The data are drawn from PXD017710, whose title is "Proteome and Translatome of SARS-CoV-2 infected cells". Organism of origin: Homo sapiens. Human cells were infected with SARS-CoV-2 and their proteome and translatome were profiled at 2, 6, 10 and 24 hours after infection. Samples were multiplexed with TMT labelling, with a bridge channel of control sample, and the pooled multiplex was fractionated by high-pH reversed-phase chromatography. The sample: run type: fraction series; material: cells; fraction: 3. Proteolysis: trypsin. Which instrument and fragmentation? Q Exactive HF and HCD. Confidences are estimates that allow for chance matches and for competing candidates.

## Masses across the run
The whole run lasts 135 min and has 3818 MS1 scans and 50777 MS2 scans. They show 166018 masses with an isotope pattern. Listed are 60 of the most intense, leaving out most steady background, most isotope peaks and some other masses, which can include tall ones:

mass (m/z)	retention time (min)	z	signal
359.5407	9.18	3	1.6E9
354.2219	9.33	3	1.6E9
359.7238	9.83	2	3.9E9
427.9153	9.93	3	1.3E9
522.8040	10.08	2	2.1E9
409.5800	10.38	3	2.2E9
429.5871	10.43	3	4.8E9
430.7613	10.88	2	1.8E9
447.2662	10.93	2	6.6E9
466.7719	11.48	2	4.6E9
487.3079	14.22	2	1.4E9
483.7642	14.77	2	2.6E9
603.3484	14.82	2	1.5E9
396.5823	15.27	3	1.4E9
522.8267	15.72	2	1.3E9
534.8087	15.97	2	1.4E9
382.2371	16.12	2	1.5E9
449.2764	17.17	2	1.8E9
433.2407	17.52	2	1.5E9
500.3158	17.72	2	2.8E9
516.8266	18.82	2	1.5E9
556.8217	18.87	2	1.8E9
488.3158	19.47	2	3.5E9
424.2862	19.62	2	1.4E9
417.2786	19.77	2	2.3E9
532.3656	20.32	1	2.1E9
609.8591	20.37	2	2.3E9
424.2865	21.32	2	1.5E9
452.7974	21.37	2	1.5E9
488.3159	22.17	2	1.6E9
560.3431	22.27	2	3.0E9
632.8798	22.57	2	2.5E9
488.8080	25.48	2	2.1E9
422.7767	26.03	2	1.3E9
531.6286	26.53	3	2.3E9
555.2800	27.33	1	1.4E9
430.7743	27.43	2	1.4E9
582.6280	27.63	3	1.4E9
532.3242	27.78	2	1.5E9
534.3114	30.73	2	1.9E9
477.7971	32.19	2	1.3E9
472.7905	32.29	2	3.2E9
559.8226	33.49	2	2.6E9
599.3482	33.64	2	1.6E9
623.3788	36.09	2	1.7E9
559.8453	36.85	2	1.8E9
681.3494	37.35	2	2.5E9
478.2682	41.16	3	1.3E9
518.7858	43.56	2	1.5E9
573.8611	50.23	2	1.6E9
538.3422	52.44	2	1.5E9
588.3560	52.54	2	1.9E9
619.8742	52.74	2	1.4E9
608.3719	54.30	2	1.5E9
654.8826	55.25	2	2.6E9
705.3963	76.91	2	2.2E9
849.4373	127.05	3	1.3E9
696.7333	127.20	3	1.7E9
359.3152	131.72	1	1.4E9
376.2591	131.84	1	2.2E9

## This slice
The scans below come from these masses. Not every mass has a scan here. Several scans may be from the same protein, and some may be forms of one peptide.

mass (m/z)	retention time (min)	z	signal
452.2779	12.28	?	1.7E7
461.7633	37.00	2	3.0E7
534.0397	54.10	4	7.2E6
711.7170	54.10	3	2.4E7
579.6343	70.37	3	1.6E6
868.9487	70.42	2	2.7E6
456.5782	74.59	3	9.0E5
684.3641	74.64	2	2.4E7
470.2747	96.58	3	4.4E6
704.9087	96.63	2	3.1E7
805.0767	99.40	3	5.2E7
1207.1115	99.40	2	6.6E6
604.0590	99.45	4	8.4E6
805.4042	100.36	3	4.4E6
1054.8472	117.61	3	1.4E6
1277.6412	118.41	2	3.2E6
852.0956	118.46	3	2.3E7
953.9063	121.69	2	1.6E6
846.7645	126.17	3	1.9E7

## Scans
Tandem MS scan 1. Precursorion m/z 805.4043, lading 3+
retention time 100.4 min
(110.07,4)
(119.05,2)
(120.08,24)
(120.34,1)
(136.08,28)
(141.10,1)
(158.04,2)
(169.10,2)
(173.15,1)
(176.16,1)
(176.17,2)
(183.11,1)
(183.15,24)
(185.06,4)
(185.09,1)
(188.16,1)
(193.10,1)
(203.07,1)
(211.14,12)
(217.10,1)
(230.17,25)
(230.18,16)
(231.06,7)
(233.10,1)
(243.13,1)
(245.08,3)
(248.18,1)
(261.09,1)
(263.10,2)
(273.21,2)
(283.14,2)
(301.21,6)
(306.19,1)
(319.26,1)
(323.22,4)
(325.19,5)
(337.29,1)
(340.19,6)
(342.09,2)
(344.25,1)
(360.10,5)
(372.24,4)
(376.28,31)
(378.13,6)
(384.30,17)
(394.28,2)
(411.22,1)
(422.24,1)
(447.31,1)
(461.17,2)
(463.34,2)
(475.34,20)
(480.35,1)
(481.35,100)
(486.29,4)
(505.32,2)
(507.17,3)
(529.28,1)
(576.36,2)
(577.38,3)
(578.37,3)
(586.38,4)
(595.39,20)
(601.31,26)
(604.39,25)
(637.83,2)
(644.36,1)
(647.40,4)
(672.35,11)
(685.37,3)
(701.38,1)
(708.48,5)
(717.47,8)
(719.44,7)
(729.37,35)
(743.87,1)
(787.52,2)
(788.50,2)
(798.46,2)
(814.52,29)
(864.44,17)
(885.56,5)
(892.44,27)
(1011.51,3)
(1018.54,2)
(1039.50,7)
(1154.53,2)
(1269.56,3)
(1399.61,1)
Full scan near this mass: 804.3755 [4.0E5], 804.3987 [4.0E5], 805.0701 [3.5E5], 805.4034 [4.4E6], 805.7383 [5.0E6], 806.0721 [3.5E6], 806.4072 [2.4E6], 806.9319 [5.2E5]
Possible peptides:
  (tmt)-AANDAGYFN(deam)DEMAPIEVK(tmt) | 99%
Protein: 3-ketoacyl-CoA thiolase, mitochondrial (ACAA2, P42765)
Interpreted peaks: {"immonium F": 120.08, "immonium Y": 136.08, "int AP-CO": 141.10, "int AP": 169.10, "int PI-CO": 183.15, "int N(deam)D-CO": 203.07, "int PI": 211.14, "intact tag": 230.17, "int N(deam)D": 231.06, "int EM-CO": 233.10, "int IE": 243.13, "int DE": 245.08, "int EM": 261.09, "int FN(deam)": 263.10, "a1": 273.21, "b1": 301.21, "int PIE": 340.19, "int N(deam)DE-H2O": 342.09, "a2": 344.25, "int N(deam)DE": 360.10, "b2": 372.24, "y1": 376.28, "int FN(deam)D": 378.13, "int APIE": 411.22, "y2": 475.34, "b3": 486.29, "int FN(deam)DE": 507.17, "y3-H2O": 586.38, "b4": 601.31, "y3": 604.39, "a5": 644.36, "b5": 672.35, "a6": 701.38, "y4": 717.47, "b6": 729.37, "y5": 814.52, "a7": 864.44, "y6": 885.56, "b7": 892.44, "a8": 1011.51, "b8": 1039.50, "b9": 1154.53, "b10": 1269.56}

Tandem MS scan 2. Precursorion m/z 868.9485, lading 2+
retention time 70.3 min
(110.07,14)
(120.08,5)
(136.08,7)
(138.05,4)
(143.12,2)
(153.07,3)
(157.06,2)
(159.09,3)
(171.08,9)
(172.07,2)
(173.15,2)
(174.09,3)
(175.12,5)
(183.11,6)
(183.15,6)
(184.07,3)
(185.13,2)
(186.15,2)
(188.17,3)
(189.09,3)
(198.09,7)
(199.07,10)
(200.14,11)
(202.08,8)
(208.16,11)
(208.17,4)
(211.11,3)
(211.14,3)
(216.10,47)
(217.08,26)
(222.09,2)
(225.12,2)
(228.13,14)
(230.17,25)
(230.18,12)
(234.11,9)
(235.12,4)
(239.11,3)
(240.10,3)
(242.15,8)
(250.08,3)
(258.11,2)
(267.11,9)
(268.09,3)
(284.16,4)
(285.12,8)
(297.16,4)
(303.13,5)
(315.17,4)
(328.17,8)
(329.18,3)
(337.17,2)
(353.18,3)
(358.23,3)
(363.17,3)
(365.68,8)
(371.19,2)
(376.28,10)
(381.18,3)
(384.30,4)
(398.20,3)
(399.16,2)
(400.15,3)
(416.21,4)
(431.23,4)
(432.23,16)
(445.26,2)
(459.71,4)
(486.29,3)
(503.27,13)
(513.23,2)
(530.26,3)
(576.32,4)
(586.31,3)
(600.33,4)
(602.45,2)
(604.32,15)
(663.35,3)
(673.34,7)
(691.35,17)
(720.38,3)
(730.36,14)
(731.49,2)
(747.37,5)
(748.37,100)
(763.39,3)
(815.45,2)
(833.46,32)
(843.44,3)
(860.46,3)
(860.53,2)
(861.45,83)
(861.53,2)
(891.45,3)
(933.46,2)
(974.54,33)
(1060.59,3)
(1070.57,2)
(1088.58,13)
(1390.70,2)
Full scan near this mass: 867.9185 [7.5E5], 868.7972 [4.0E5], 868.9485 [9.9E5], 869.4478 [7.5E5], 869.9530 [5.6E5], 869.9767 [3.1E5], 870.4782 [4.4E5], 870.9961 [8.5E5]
Possible peptides:
  (tmt)-SDATSGILNSTNIQS | 99%
Protein: Protein regulator of cytokinesis 1 (PRC1, O43663)
Interpreted peaks: {"int TS-H2O": 171.08, "int NS-CO": 174.09, "int NS-H2O": 184.07, "int TS": 189.09, "int LN-CO": 200.14, "int NS": 202.08, "y2-H2O": 216.10, "y2-NH3": 217.08, "int LN": 228.13, "intact tag": 230.17, "y2": 234.11, "int IQ": 242.15, "int NST-H2O": 285.12, "int LNS-H2O": 297.16, "int NST": 303.13, "int LNS": 315.17, "y3-H2O": 329.18, "int LNST": 416.21, "b2": 432.23, "b3": 503.27, "a4": 576.32, "b4-H2O": 586.31, "b4": 604.32, "a5": 663.35, "b5-H2O": 673.34, "b5": 691.35, "a6": 720.38, "b6-H2O": 730.36, "b6": 748.37, "a7": 833.46, "b7-H2O": 843.44, "b7": 861.45, "b8": 974.54, "a9": 1060.59, "b9-H2O": 1070.57, "b9": 1088.58, "b12": 1390.70}

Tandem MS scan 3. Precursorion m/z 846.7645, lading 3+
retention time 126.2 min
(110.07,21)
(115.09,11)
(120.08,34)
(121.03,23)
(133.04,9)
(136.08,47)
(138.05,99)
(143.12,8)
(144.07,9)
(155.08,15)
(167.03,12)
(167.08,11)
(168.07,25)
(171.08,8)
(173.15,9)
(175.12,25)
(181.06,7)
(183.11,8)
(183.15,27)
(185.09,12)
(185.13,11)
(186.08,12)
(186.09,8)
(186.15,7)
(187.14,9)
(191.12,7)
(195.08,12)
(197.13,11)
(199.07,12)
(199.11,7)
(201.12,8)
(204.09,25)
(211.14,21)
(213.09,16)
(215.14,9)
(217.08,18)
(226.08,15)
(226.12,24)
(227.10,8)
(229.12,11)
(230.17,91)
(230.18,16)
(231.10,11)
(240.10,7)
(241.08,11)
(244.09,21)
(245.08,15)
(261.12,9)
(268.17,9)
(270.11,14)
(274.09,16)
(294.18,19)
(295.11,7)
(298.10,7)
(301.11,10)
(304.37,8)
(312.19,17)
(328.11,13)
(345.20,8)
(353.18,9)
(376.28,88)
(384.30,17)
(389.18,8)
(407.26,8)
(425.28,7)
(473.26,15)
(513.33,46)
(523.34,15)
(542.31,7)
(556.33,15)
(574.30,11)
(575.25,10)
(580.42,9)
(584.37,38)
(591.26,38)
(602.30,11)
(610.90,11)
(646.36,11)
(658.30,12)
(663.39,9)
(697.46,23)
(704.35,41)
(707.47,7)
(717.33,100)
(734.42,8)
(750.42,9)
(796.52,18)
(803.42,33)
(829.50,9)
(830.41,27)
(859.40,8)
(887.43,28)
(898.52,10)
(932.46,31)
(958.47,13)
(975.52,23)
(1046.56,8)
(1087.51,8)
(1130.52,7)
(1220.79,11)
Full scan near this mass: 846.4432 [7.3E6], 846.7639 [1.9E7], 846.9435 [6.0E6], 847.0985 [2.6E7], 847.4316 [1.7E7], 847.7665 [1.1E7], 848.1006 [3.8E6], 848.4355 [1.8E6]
Possible peptides:
  (tmt)-DMDLVEVNEAFAPQYLAVER | 99%
Protein: 3-ketoacyl-CoA thiolase, mitochondrial (ACAA2, P42765)
Interpreted peaks: {"immonium F": 120.08, "immonium Y": 136.08, "y1": 175.12, "intact tag": 230.17, "y5^2": 294.18, "b1": 345.20, "b3": 591.26, "b4": 704.35, "y6": 750.42, "b5": 803.42, "b6": 932.46, "y8": 975.52, "y9": 1046.56}

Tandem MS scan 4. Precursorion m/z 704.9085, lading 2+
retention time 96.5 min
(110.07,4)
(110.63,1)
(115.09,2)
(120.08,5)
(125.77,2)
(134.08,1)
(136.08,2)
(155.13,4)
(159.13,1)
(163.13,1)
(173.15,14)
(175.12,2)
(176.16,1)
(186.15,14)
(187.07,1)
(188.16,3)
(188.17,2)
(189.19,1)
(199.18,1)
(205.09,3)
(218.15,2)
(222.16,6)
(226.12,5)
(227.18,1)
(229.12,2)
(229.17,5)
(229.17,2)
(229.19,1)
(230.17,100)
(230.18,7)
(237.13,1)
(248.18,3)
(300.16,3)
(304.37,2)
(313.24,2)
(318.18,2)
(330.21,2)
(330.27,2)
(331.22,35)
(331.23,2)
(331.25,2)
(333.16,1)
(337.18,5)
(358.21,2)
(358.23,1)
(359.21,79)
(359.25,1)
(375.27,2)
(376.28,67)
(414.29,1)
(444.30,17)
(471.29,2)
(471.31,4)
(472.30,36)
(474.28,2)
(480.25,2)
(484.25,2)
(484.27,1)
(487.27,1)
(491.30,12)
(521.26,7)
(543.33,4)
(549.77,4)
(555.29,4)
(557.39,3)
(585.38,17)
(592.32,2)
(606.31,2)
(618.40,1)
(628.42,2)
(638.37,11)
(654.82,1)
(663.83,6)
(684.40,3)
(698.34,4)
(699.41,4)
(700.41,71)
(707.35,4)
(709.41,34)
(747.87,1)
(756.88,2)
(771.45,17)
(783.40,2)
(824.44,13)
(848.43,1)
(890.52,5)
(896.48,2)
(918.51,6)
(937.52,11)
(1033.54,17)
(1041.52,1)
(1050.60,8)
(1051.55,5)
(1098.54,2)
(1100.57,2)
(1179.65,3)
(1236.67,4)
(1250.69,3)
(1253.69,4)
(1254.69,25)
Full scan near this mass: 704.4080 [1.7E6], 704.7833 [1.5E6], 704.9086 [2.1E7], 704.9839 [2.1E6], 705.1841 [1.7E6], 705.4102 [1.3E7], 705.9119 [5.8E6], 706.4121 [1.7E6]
Possible peptides:
  (tmt)-EILDAFDK(tmt) | 99%
Protein: Prosaposin (PSAP, P07602)
Interpreted peaks: {"immonium F": 120.08, "int DA": 187.07, "int IL-CO": 199.18, "int IL": 227.18, "int LD": 229.12, "intact tag": 230.17, "int LDA": 300.16, "a1": 331.22, "b1": 359.21, "y1-NH3": 359.25, "y1": 376.28, "a2": 444.30, "b2": 472.30, "y2-NH3": 474.28, "y2": 491.30, "a3": 557.39, "b3": 585.38, "y3": 638.37, "b4": 700.41, "y4": 709.41, "b5": 771.45, "y5": 824.44, "a6": 890.52, "b6": 918.51, "y6": 937.52, "b7": 1033.54, "y7": 1050.60}

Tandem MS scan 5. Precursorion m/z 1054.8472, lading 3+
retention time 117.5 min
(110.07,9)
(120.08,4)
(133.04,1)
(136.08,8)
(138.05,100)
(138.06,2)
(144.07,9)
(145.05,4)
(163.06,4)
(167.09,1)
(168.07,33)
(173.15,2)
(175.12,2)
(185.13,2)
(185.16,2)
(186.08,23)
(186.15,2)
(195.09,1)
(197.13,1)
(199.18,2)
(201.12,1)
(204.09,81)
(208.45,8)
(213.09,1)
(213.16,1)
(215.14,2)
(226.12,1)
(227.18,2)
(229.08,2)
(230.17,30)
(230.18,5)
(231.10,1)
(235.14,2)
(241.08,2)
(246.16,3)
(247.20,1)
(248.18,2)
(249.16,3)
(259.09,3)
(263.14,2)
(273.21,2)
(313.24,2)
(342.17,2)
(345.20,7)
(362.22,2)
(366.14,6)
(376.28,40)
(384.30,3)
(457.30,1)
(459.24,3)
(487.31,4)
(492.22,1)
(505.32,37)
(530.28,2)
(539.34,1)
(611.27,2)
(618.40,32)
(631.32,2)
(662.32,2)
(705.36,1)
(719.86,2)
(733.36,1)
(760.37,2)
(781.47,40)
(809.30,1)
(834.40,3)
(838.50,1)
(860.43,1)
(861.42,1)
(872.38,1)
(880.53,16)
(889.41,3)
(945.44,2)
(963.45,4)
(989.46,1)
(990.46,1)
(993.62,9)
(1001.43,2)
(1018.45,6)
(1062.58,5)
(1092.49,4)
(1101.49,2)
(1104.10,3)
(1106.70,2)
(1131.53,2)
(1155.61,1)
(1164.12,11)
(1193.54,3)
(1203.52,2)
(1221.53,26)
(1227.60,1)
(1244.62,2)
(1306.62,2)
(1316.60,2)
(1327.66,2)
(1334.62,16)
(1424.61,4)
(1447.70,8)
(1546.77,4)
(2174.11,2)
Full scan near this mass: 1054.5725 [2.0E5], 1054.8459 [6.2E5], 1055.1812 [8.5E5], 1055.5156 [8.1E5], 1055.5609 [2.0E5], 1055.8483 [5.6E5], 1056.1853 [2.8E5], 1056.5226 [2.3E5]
Possible peptides:
  (tmt)-DNATEEEILVYLEK(tmt) plus an N-glycan near 1038 Da; its composition is open | 90%
Protein: Prosaposin (PSAP, P07602)
Interpreted peaks: {"immonium Y": 136.08, "ox HexNAc fragment": 138.05, "ox HexNAc fragment": 144.07, "ox HexNAc-2H2O": 168.07, "int LV-CO": 185.16, "ox HexNAc-H2O": 186.08, "int IL-CO": 199.18, "ox HexNAc": 204.09, "int TE-H2O": 213.09, "int LV": 213.16, "int IL": 227.18, "intact tag": 230.17, "int TE": 231.10, "int VY-CO": 235.14, "int EE-H2O": 241.08, "int EE": 259.09, "int VY": 263.14, "b1": 345.20, "ox HexHexNAc": 366.14, "y1": 376.28, "b2": 459.24, "y2-H2O": 487.31, "y2": 505.32, "b3": 530.28, "y3": 618.40, "b4": 631.32, "b5": 760.37, "y4": 781.47, "b6-NH3": 872.38, "y5": 880.53, "b6": 889.41, "a7": 990.46, "y6": 993.62, "b7-NH3": 1001.43, "b7": 1018.45, "Y0^2": 1062.58, "y7": 1106.70, "b8": 1131.53, "Y1^2": 1164.12, "b9-NH3": 1227.60, "b9": 1244.62}

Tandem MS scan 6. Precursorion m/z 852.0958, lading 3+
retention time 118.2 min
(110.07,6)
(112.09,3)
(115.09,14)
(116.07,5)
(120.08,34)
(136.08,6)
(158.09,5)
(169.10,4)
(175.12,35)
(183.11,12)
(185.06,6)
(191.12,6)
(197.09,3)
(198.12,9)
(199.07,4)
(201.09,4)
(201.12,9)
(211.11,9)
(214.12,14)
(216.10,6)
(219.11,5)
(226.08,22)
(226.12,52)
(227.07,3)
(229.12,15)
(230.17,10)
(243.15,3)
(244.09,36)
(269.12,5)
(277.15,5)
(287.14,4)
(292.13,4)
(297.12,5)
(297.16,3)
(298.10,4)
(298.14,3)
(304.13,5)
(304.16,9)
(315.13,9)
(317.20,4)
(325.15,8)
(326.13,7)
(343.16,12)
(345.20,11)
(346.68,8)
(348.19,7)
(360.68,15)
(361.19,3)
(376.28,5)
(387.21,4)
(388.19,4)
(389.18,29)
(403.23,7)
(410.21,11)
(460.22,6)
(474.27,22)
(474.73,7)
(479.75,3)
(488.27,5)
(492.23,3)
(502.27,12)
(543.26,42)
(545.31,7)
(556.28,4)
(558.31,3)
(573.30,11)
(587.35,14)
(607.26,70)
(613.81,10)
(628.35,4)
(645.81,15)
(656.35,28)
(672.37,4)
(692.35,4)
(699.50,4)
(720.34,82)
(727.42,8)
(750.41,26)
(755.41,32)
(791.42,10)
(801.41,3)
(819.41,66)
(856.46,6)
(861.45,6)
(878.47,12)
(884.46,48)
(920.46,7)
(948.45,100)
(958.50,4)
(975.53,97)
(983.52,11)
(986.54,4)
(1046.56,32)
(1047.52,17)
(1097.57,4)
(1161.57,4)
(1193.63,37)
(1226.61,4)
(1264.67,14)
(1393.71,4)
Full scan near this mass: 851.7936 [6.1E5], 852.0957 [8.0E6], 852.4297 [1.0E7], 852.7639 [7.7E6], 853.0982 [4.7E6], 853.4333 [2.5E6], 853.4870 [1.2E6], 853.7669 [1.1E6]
Relative to scan 3, this peptide measures about 15.99 Da heavier. The peaks in common include scan 3's b1, y1, y6, y8 and y9. Moved by the same mass: that scan's b3 to 607.26, b4 to 720.34, b5 to 819.41, b6 to 948.45.
Possible peptides:
  (tmt)-DM(ox)DLVEVNEAFAPQYLAVER | 99%
Protein: 3-ketoacyl-CoA thiolase, mitochondrial (ACAA2, P42765)
Interpreted peaks: {"immonium R-NH3": 112.09, "immonium F": 120.08, "immonium Y": 136.08, "y1-NH3": 158.09, "int AP": 169.10, "y1": 175.12, "int AF-CO": 191.12, "int PQ-CO": 198.12, "int EA": 201.09, "int DL-CO": 201.12, "int VN": 214.12, "int NE-CO": 216.10, "int AF": 219.11, "int NE-H2O": 226.08, "int PQ": 226.12, "int DL": 229.12, "intact tag": 230.17, "int NE": 244.09, "int YL": 277.15, "y2-NH3": 287.14, "int QY": 292.13, "int NEA-H2O": 297.12, "int APQ": 297.16, "y2": 304.16, "int NEA": 315.13, "a1": 317.20, "int EVN-H2O": 325.15, "int EVN": 343.16, "b1": 345.20, "int YLA": 348.19, "int PQY": 389.18, "y3": 403.23, "int APQY": 460.22, "y4": 474.27, "y8-NH3^2": 479.75, "y8^2": 488.27, "b2": 492.23, "int PQYL": 502.27, "b3-CH4SO": 543.26, "int PQYLA": 573.30, "y5": 587.35, "b3": 607.26, "b4-CH4SO": 656.35, "int PQYLAV": 672.37, "a4": 692.35, "b4": 720.34, "y6": 750.41, "b5-CH4SO": 755.41, "a5": 791.42, "b5": 819.41, "y7-NH3": 861.45, "y7": 878.47, "b6-CH4SO": 884.46, "a6": 920.46, "b6": 948.45, "y8-NH3": 958.50, "y8": 975.53, "b7-CH4SO": 983.52, "y9": 1046.56, "b7": 1047.52, "b8-CH4SO": 1097.57, "b8": 1161.57, "y10": 1193.63, "b9-CH4SO": 1226.61, "y11": 1264.67, "y12": 1393.71}

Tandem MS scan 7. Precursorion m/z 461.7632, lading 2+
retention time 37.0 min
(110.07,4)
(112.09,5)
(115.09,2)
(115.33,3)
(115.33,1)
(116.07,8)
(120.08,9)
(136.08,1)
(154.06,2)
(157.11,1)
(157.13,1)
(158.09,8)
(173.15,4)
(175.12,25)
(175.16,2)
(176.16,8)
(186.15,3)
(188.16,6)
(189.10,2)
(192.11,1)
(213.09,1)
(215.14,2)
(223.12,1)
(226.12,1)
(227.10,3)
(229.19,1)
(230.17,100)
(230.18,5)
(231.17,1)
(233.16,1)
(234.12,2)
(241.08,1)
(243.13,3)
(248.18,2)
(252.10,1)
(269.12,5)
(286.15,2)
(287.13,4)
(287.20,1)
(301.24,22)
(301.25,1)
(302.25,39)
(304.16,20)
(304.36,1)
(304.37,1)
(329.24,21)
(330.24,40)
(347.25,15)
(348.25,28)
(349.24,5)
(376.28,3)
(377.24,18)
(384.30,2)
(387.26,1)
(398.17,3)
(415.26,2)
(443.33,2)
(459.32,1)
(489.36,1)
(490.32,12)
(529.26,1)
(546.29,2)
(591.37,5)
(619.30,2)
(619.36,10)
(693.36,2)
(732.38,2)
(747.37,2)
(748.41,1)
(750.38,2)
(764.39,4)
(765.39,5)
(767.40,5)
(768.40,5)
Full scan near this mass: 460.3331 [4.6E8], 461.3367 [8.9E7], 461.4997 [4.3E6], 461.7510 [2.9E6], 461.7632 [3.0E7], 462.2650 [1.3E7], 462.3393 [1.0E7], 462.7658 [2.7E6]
Possible peptides: no reliable match

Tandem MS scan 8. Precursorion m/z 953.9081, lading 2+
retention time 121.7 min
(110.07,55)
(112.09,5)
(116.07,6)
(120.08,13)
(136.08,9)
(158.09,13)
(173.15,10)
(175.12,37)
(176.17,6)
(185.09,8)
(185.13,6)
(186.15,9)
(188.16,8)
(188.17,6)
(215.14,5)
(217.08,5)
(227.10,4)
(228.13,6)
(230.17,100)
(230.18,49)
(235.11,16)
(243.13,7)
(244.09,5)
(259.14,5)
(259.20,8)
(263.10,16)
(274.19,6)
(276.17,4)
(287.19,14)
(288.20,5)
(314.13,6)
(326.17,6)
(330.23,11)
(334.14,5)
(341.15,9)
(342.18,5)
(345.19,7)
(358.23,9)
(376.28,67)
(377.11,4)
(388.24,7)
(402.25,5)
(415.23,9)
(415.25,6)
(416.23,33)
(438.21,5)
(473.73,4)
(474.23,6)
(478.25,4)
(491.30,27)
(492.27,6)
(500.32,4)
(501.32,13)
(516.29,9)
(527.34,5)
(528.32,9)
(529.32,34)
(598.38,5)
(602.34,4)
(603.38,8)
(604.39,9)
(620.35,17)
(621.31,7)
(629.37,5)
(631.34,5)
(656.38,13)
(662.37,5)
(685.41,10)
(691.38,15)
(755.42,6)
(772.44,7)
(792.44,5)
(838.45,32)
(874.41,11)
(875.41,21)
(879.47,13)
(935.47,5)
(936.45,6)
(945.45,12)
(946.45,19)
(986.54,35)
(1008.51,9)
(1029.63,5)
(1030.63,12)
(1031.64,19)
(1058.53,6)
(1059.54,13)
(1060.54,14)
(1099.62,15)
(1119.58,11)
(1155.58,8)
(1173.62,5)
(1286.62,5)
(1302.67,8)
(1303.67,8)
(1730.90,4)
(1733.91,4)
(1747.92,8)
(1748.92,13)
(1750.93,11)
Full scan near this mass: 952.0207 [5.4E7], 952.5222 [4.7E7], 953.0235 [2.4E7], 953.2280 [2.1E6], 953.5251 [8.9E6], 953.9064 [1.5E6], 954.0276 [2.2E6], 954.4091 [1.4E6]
Possible peptides: no reliable match

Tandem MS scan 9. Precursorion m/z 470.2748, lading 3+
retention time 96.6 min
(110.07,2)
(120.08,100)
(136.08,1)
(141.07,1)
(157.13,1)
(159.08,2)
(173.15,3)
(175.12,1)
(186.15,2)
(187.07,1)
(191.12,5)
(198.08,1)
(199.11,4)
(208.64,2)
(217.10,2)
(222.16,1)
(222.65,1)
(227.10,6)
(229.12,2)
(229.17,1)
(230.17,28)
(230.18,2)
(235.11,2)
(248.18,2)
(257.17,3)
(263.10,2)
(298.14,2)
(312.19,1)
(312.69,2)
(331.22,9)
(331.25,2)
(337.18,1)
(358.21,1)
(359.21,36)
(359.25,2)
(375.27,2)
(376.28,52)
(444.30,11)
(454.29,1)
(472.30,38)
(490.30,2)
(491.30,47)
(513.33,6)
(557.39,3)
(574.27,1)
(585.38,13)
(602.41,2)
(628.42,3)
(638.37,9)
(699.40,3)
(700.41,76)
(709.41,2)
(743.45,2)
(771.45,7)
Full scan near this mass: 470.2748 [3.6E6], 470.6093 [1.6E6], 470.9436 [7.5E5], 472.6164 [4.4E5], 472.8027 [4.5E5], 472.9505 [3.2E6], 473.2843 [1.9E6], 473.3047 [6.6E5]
The same neutral mass as scan 4, in a different charge state and at about the same time. Recurring here: that scan's b2, b3, b4, b5, y1, y2, y3 and y4.
Possible peptides:
  (tmt)-EILDAFDK(tmt) | 99%
Protein: Prosaposin (PSAP, P07602)
Interpreted peaks: {"immonium F": 120.08, "int DA-CO": 159.08, "int DA": 187.07, "int LD": 229.12, "intact tag": 230.17, "int FD-CO": 235.11, "int FD": 263.10, "a1": 331.22, "b1": 359.21, "y1-NH3": 359.25, "y1": 376.28, "a2": 444.30, "b2-H2O": 454.29, "b2": 472.30, "y2": 491.30, "a3": 557.39, "b3": 585.38, "y3": 638.37, "b4": 700.41, "y4": 709.41, "a5": 743.45, "b5": 771.45}

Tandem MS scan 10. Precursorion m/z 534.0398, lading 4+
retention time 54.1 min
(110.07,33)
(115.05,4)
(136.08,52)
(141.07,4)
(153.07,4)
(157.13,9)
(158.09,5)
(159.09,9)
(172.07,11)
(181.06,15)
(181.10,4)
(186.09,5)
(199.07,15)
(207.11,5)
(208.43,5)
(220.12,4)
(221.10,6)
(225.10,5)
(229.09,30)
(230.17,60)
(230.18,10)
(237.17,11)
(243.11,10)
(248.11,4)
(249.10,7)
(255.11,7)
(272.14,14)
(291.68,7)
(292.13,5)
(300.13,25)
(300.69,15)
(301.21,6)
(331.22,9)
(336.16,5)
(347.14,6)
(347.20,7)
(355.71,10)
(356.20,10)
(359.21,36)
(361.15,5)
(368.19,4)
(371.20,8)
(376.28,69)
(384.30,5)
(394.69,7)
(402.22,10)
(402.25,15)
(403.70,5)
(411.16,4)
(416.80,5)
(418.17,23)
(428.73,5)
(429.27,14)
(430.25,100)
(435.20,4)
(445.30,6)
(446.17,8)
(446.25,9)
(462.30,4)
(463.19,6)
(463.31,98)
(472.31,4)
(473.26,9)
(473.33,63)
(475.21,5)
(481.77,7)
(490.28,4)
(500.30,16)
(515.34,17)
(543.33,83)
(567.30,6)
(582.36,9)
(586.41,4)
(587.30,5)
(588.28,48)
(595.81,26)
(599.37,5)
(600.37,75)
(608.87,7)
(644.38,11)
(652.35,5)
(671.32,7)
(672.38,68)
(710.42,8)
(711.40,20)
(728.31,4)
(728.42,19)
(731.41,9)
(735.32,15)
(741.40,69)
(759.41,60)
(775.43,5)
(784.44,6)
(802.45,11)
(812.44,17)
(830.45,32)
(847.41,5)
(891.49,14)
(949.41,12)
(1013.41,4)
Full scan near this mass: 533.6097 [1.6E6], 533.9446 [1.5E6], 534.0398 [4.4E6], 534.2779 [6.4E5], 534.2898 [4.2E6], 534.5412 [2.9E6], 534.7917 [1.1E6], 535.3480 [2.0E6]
Possible peptides:
  (tmt)-EAIESAIGGNAYQHSK(tmt) | 99%
Protein: Dynein light chain Tctex-type 1 (DYNLT1, P63172)
Interpreted peaks: {"immonium H": 110.07, "int GG": 115.05, "immonium Y": 136.08, "int NA-CO": 158.09, "int GN": 172.07, "int NA": 186.09, "int HS": 225.10, "int GGN": 229.09, "intact tag": 230.17, "int GNA": 243.11, "y3-H2O^2": 291.68, "int YQ": 292.13, "int GGNA": 300.13, "y3^2": 300.69, "a1": 331.22, "y4-H2O^2": 355.71, "y4-NH3^2": 356.20, "b1": 359.21, "y1": 376.28, "a2": 402.25, "b2": 430.25, "y2-H2O": 445.30, "y5^2": 446.25, "y2": 463.31, "y6-NH3^2": 473.26, "y6^2": 481.77, "a3": 515.34, "b3": 543.33, "y8^2": 567.30, "y3-H2O": 582.36, "y9-NH3^2": 587.30, "y9^2": 595.81, "y3": 600.37, "a4": 644.38, "y10^2": 652.35, "b4": 672.38, "y4-H2O": 710.42, "y4-NH3": 711.40, "y4": 728.42, "a5": 731.41, "b5-H2O": 741.40, "b5": 759.41, "a6": 802.45, "b6-H2O": 812.44, "b6": 830.45, "y5": 891.49}

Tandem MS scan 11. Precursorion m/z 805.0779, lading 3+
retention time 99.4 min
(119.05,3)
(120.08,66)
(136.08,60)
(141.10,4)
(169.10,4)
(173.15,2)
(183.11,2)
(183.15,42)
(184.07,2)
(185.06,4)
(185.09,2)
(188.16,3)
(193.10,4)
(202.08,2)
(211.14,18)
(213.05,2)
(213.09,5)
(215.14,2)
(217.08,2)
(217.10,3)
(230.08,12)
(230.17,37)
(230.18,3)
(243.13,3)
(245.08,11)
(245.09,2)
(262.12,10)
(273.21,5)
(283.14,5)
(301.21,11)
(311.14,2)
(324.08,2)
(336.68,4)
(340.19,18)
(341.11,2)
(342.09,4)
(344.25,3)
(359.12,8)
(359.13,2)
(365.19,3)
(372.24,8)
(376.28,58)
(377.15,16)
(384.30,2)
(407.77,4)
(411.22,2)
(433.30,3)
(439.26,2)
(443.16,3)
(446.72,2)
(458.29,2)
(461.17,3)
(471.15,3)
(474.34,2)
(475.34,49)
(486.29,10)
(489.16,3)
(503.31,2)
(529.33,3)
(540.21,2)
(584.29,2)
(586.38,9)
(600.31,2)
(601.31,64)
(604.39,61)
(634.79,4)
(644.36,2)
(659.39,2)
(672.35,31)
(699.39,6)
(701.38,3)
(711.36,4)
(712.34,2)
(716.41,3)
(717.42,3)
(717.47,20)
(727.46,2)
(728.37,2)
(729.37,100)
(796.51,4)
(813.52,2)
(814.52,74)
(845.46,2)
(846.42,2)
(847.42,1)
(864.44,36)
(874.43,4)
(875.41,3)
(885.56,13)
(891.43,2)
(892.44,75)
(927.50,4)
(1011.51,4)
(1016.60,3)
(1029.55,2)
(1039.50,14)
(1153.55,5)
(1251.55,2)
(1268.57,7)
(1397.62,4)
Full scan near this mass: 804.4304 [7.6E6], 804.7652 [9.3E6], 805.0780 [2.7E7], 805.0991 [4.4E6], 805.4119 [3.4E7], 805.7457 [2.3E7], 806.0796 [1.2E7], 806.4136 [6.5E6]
Against scan 1, the neutral mass is about 0.98 Da lighter. The peaks in common include scan 1's b7, b8, y1, y2, y3, y4, y5 and y6. Shifted by that mass: that scan's b9 to 1153.55, b10 to 1268.57.
Possible peptides:
  (tmt)-AANDAGYFNDEMAPIEVK(tmt) | 99%
Protein: 3-ketoacyl-CoA thiolase, mitochondrial (ACAA2, P42765)
Interpreted peaks: {"immonium F": 120.08, "immonium Y": 136.08, "int AP-CO": 141.10, "int AP": 169.10, "int PI-CO": 183.15, "int ND-CO": 202.08, "int PI": 211.14, "int IE-CO": 215.14, "int DE-CO": 217.08, "int ND": 230.08, "intact tag": 230.17, "int IE": 243.13, "int DE": 245.08, "int FN": 262.12, "a1": 273.21, "int YF-CO": 283.14, "b1": 301.21, "int YF": 311.14, "int PIE": 340.19, "int NDE-H2O": 341.11, "a2": 344.25, "int NDE": 359.12, "b2": 372.24, "y1": 376.28, "int FND": 377.15, "y5^2": 407.77, "int APIE": 411.22, "int PIEV": 439.26, "a3": 458.29, "y2": 475.34, "b3": 486.29, "int YFND": 540.21, "b4-NH3": 584.29, "y3-H2O": 586.38, "b4": 601.31, "y3": 604.39, "a5": 644.36, "b5": 672.35, "a6": 701.38, "b6-H2O": 711.36, "b6-NH3": 712.34, "y4": 717.47, "b6": 729.37, "y5-H2O": 796.51, "y5": 814.52, "a7": 864.44, "b7-H2O": 874.43, "b7-NH3": 875.41, "y6": 885.56, "b7": 892.44, "a8": 1011.51, "y7": 1016.60, "b8": 1039.50, "b9": 1153.55, "b10-NH3": 1251.55, "b10": 1268.57, "b11": 1397.62}

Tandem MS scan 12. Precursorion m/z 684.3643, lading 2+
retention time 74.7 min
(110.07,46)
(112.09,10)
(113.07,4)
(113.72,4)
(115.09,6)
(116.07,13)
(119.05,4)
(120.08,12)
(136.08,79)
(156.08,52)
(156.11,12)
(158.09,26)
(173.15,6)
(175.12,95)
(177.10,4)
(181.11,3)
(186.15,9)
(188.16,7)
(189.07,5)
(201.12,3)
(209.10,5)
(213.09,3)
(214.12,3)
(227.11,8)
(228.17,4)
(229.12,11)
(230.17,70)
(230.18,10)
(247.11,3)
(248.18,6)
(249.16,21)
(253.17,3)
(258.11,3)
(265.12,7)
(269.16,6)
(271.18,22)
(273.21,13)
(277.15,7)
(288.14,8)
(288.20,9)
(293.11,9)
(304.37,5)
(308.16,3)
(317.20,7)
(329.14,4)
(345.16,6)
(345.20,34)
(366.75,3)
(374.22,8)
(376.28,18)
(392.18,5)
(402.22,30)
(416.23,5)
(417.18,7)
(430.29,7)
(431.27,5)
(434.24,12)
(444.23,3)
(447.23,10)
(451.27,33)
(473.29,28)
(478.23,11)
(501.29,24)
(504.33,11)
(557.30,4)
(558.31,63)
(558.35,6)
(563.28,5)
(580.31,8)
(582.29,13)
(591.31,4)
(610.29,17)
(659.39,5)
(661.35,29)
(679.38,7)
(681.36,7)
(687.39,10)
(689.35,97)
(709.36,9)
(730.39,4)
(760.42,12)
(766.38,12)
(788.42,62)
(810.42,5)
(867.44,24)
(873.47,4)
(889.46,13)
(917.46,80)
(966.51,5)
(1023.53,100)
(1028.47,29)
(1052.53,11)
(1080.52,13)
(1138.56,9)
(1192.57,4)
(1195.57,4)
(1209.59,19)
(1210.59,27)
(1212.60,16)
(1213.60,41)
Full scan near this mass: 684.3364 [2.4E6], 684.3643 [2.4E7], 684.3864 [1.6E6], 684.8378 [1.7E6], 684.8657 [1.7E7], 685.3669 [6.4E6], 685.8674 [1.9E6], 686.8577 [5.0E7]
Possible peptides:
  (tmt)-DGVGMVEYLR | 99%
Protein: Serine/arginine-rich splicing factor 9 (SRSF9, Q13242)
Interpreted peaks: {"immonium R-NH3": 112.09, "immonium Y": 136.08, "y1-NH3": 158.09, "y1": 175.12, "int GM": 189.07, "int VE-CO": 201.12, "int GVG": 214.12, "int VE": 229.12, "intact tag": 230.17, "int YL-CO": 249.16, "int EY-CO": 265.12, "y2-NH3": 271.18, "int YL": 277.15, "int VGM": 288.14, "y2": 288.20, "int EY": 293.11, "a1": 317.20, "int GVGM": 345.16, "b1": 345.20, "a2": 374.22, "int VEY": 392.18, "b2": 402.22, "int GMVE": 417.18, "y3-NH3": 434.24, "y3": 451.27, "a3": 473.29, "b3": 501.29, "b4": 558.31, "y4-NH3": 563.28, "y4": 580.31, "a5": 661.35, "y5": 679.38, "b5": 689.35, "a6": 760.42, "b6": 788.42, "y6": 810.42, "y7": 867.44, "a7": 889.46, "b7": 917.46, "y8": 966.51, "y9": 1023.53, "a8": 1052.53, "b8": 1080.52}

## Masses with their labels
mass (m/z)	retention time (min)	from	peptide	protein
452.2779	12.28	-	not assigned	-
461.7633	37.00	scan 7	not assigned	-
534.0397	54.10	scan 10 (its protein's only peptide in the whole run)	(tmt)-EAIESAIGGNAYQHSK(tmt)	DYNLT1 (rests on one peptide)
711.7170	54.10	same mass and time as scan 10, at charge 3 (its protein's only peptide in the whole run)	(tmt)-EAIESAIGGNAYQHSK(tmt)	DYNLT1 (rests on one peptide)
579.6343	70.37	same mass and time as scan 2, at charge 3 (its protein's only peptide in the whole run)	(tmt)-SDATSGILNSTNIQS	PRC1 (rests on one peptide)
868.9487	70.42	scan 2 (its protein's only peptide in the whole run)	(tmt)-SDATSGILNSTNIQS	PRC1 (rests on one peptide)
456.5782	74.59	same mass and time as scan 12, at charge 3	(tmt)-DGVGMVEYLR	SRSF9
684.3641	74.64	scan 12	(tmt)-DGVGMVEYLR	SRSF9
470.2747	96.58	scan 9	(tmt)-EILDAFDK(tmt)	PSAP
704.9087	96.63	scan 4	(tmt)-EILDAFDK(tmt)	PSAP
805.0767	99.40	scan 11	(tmt)-AANDAGYFNDEMAPIEVK(tmt)	ACAA2
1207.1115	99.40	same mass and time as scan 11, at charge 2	(tmt)-AANDAGYFNDEMAPIEVK(tmt)	ACAA2
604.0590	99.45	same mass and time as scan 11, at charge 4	(tmt)-AANDAGYFNDEMAPIEVK(tmt)	ACAA2
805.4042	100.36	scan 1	(tmt)-AANDAGYFN(deam)DEMAPIEVK(tmt)	ACAA2
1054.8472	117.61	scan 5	(tmt)-DNATEEEILVYLEK(tmt) carrying about 1038 Da of N-glycan of unsettled composition	PSAP
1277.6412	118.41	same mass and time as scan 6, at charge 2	(tmt)-DM(ox)DLVEVNEAFAPQYLAVER	ACAA2
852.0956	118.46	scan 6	(tmt)-DM(ox)DLVEVNEAFAPQYLAVER	ACAA2
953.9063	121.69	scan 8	not assigned	-
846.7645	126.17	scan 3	(tmt)-DMDLVEVNEAFAPQYLAVER	ACAA2

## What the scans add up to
- Scans 1, 3, 6 and 11: 2 peptides of 3-ketoacyl-CoA thiolase, mitochondrial (ACAA2, P42765). These scans cover residues 192-209 and 313-332 of its 397 residues.
- Scans 4, 5 and 9: 2 peptides of Prosaposin (PSAP, P07602). These scans cover residues 79-92 and 337-344 of its 524 residues.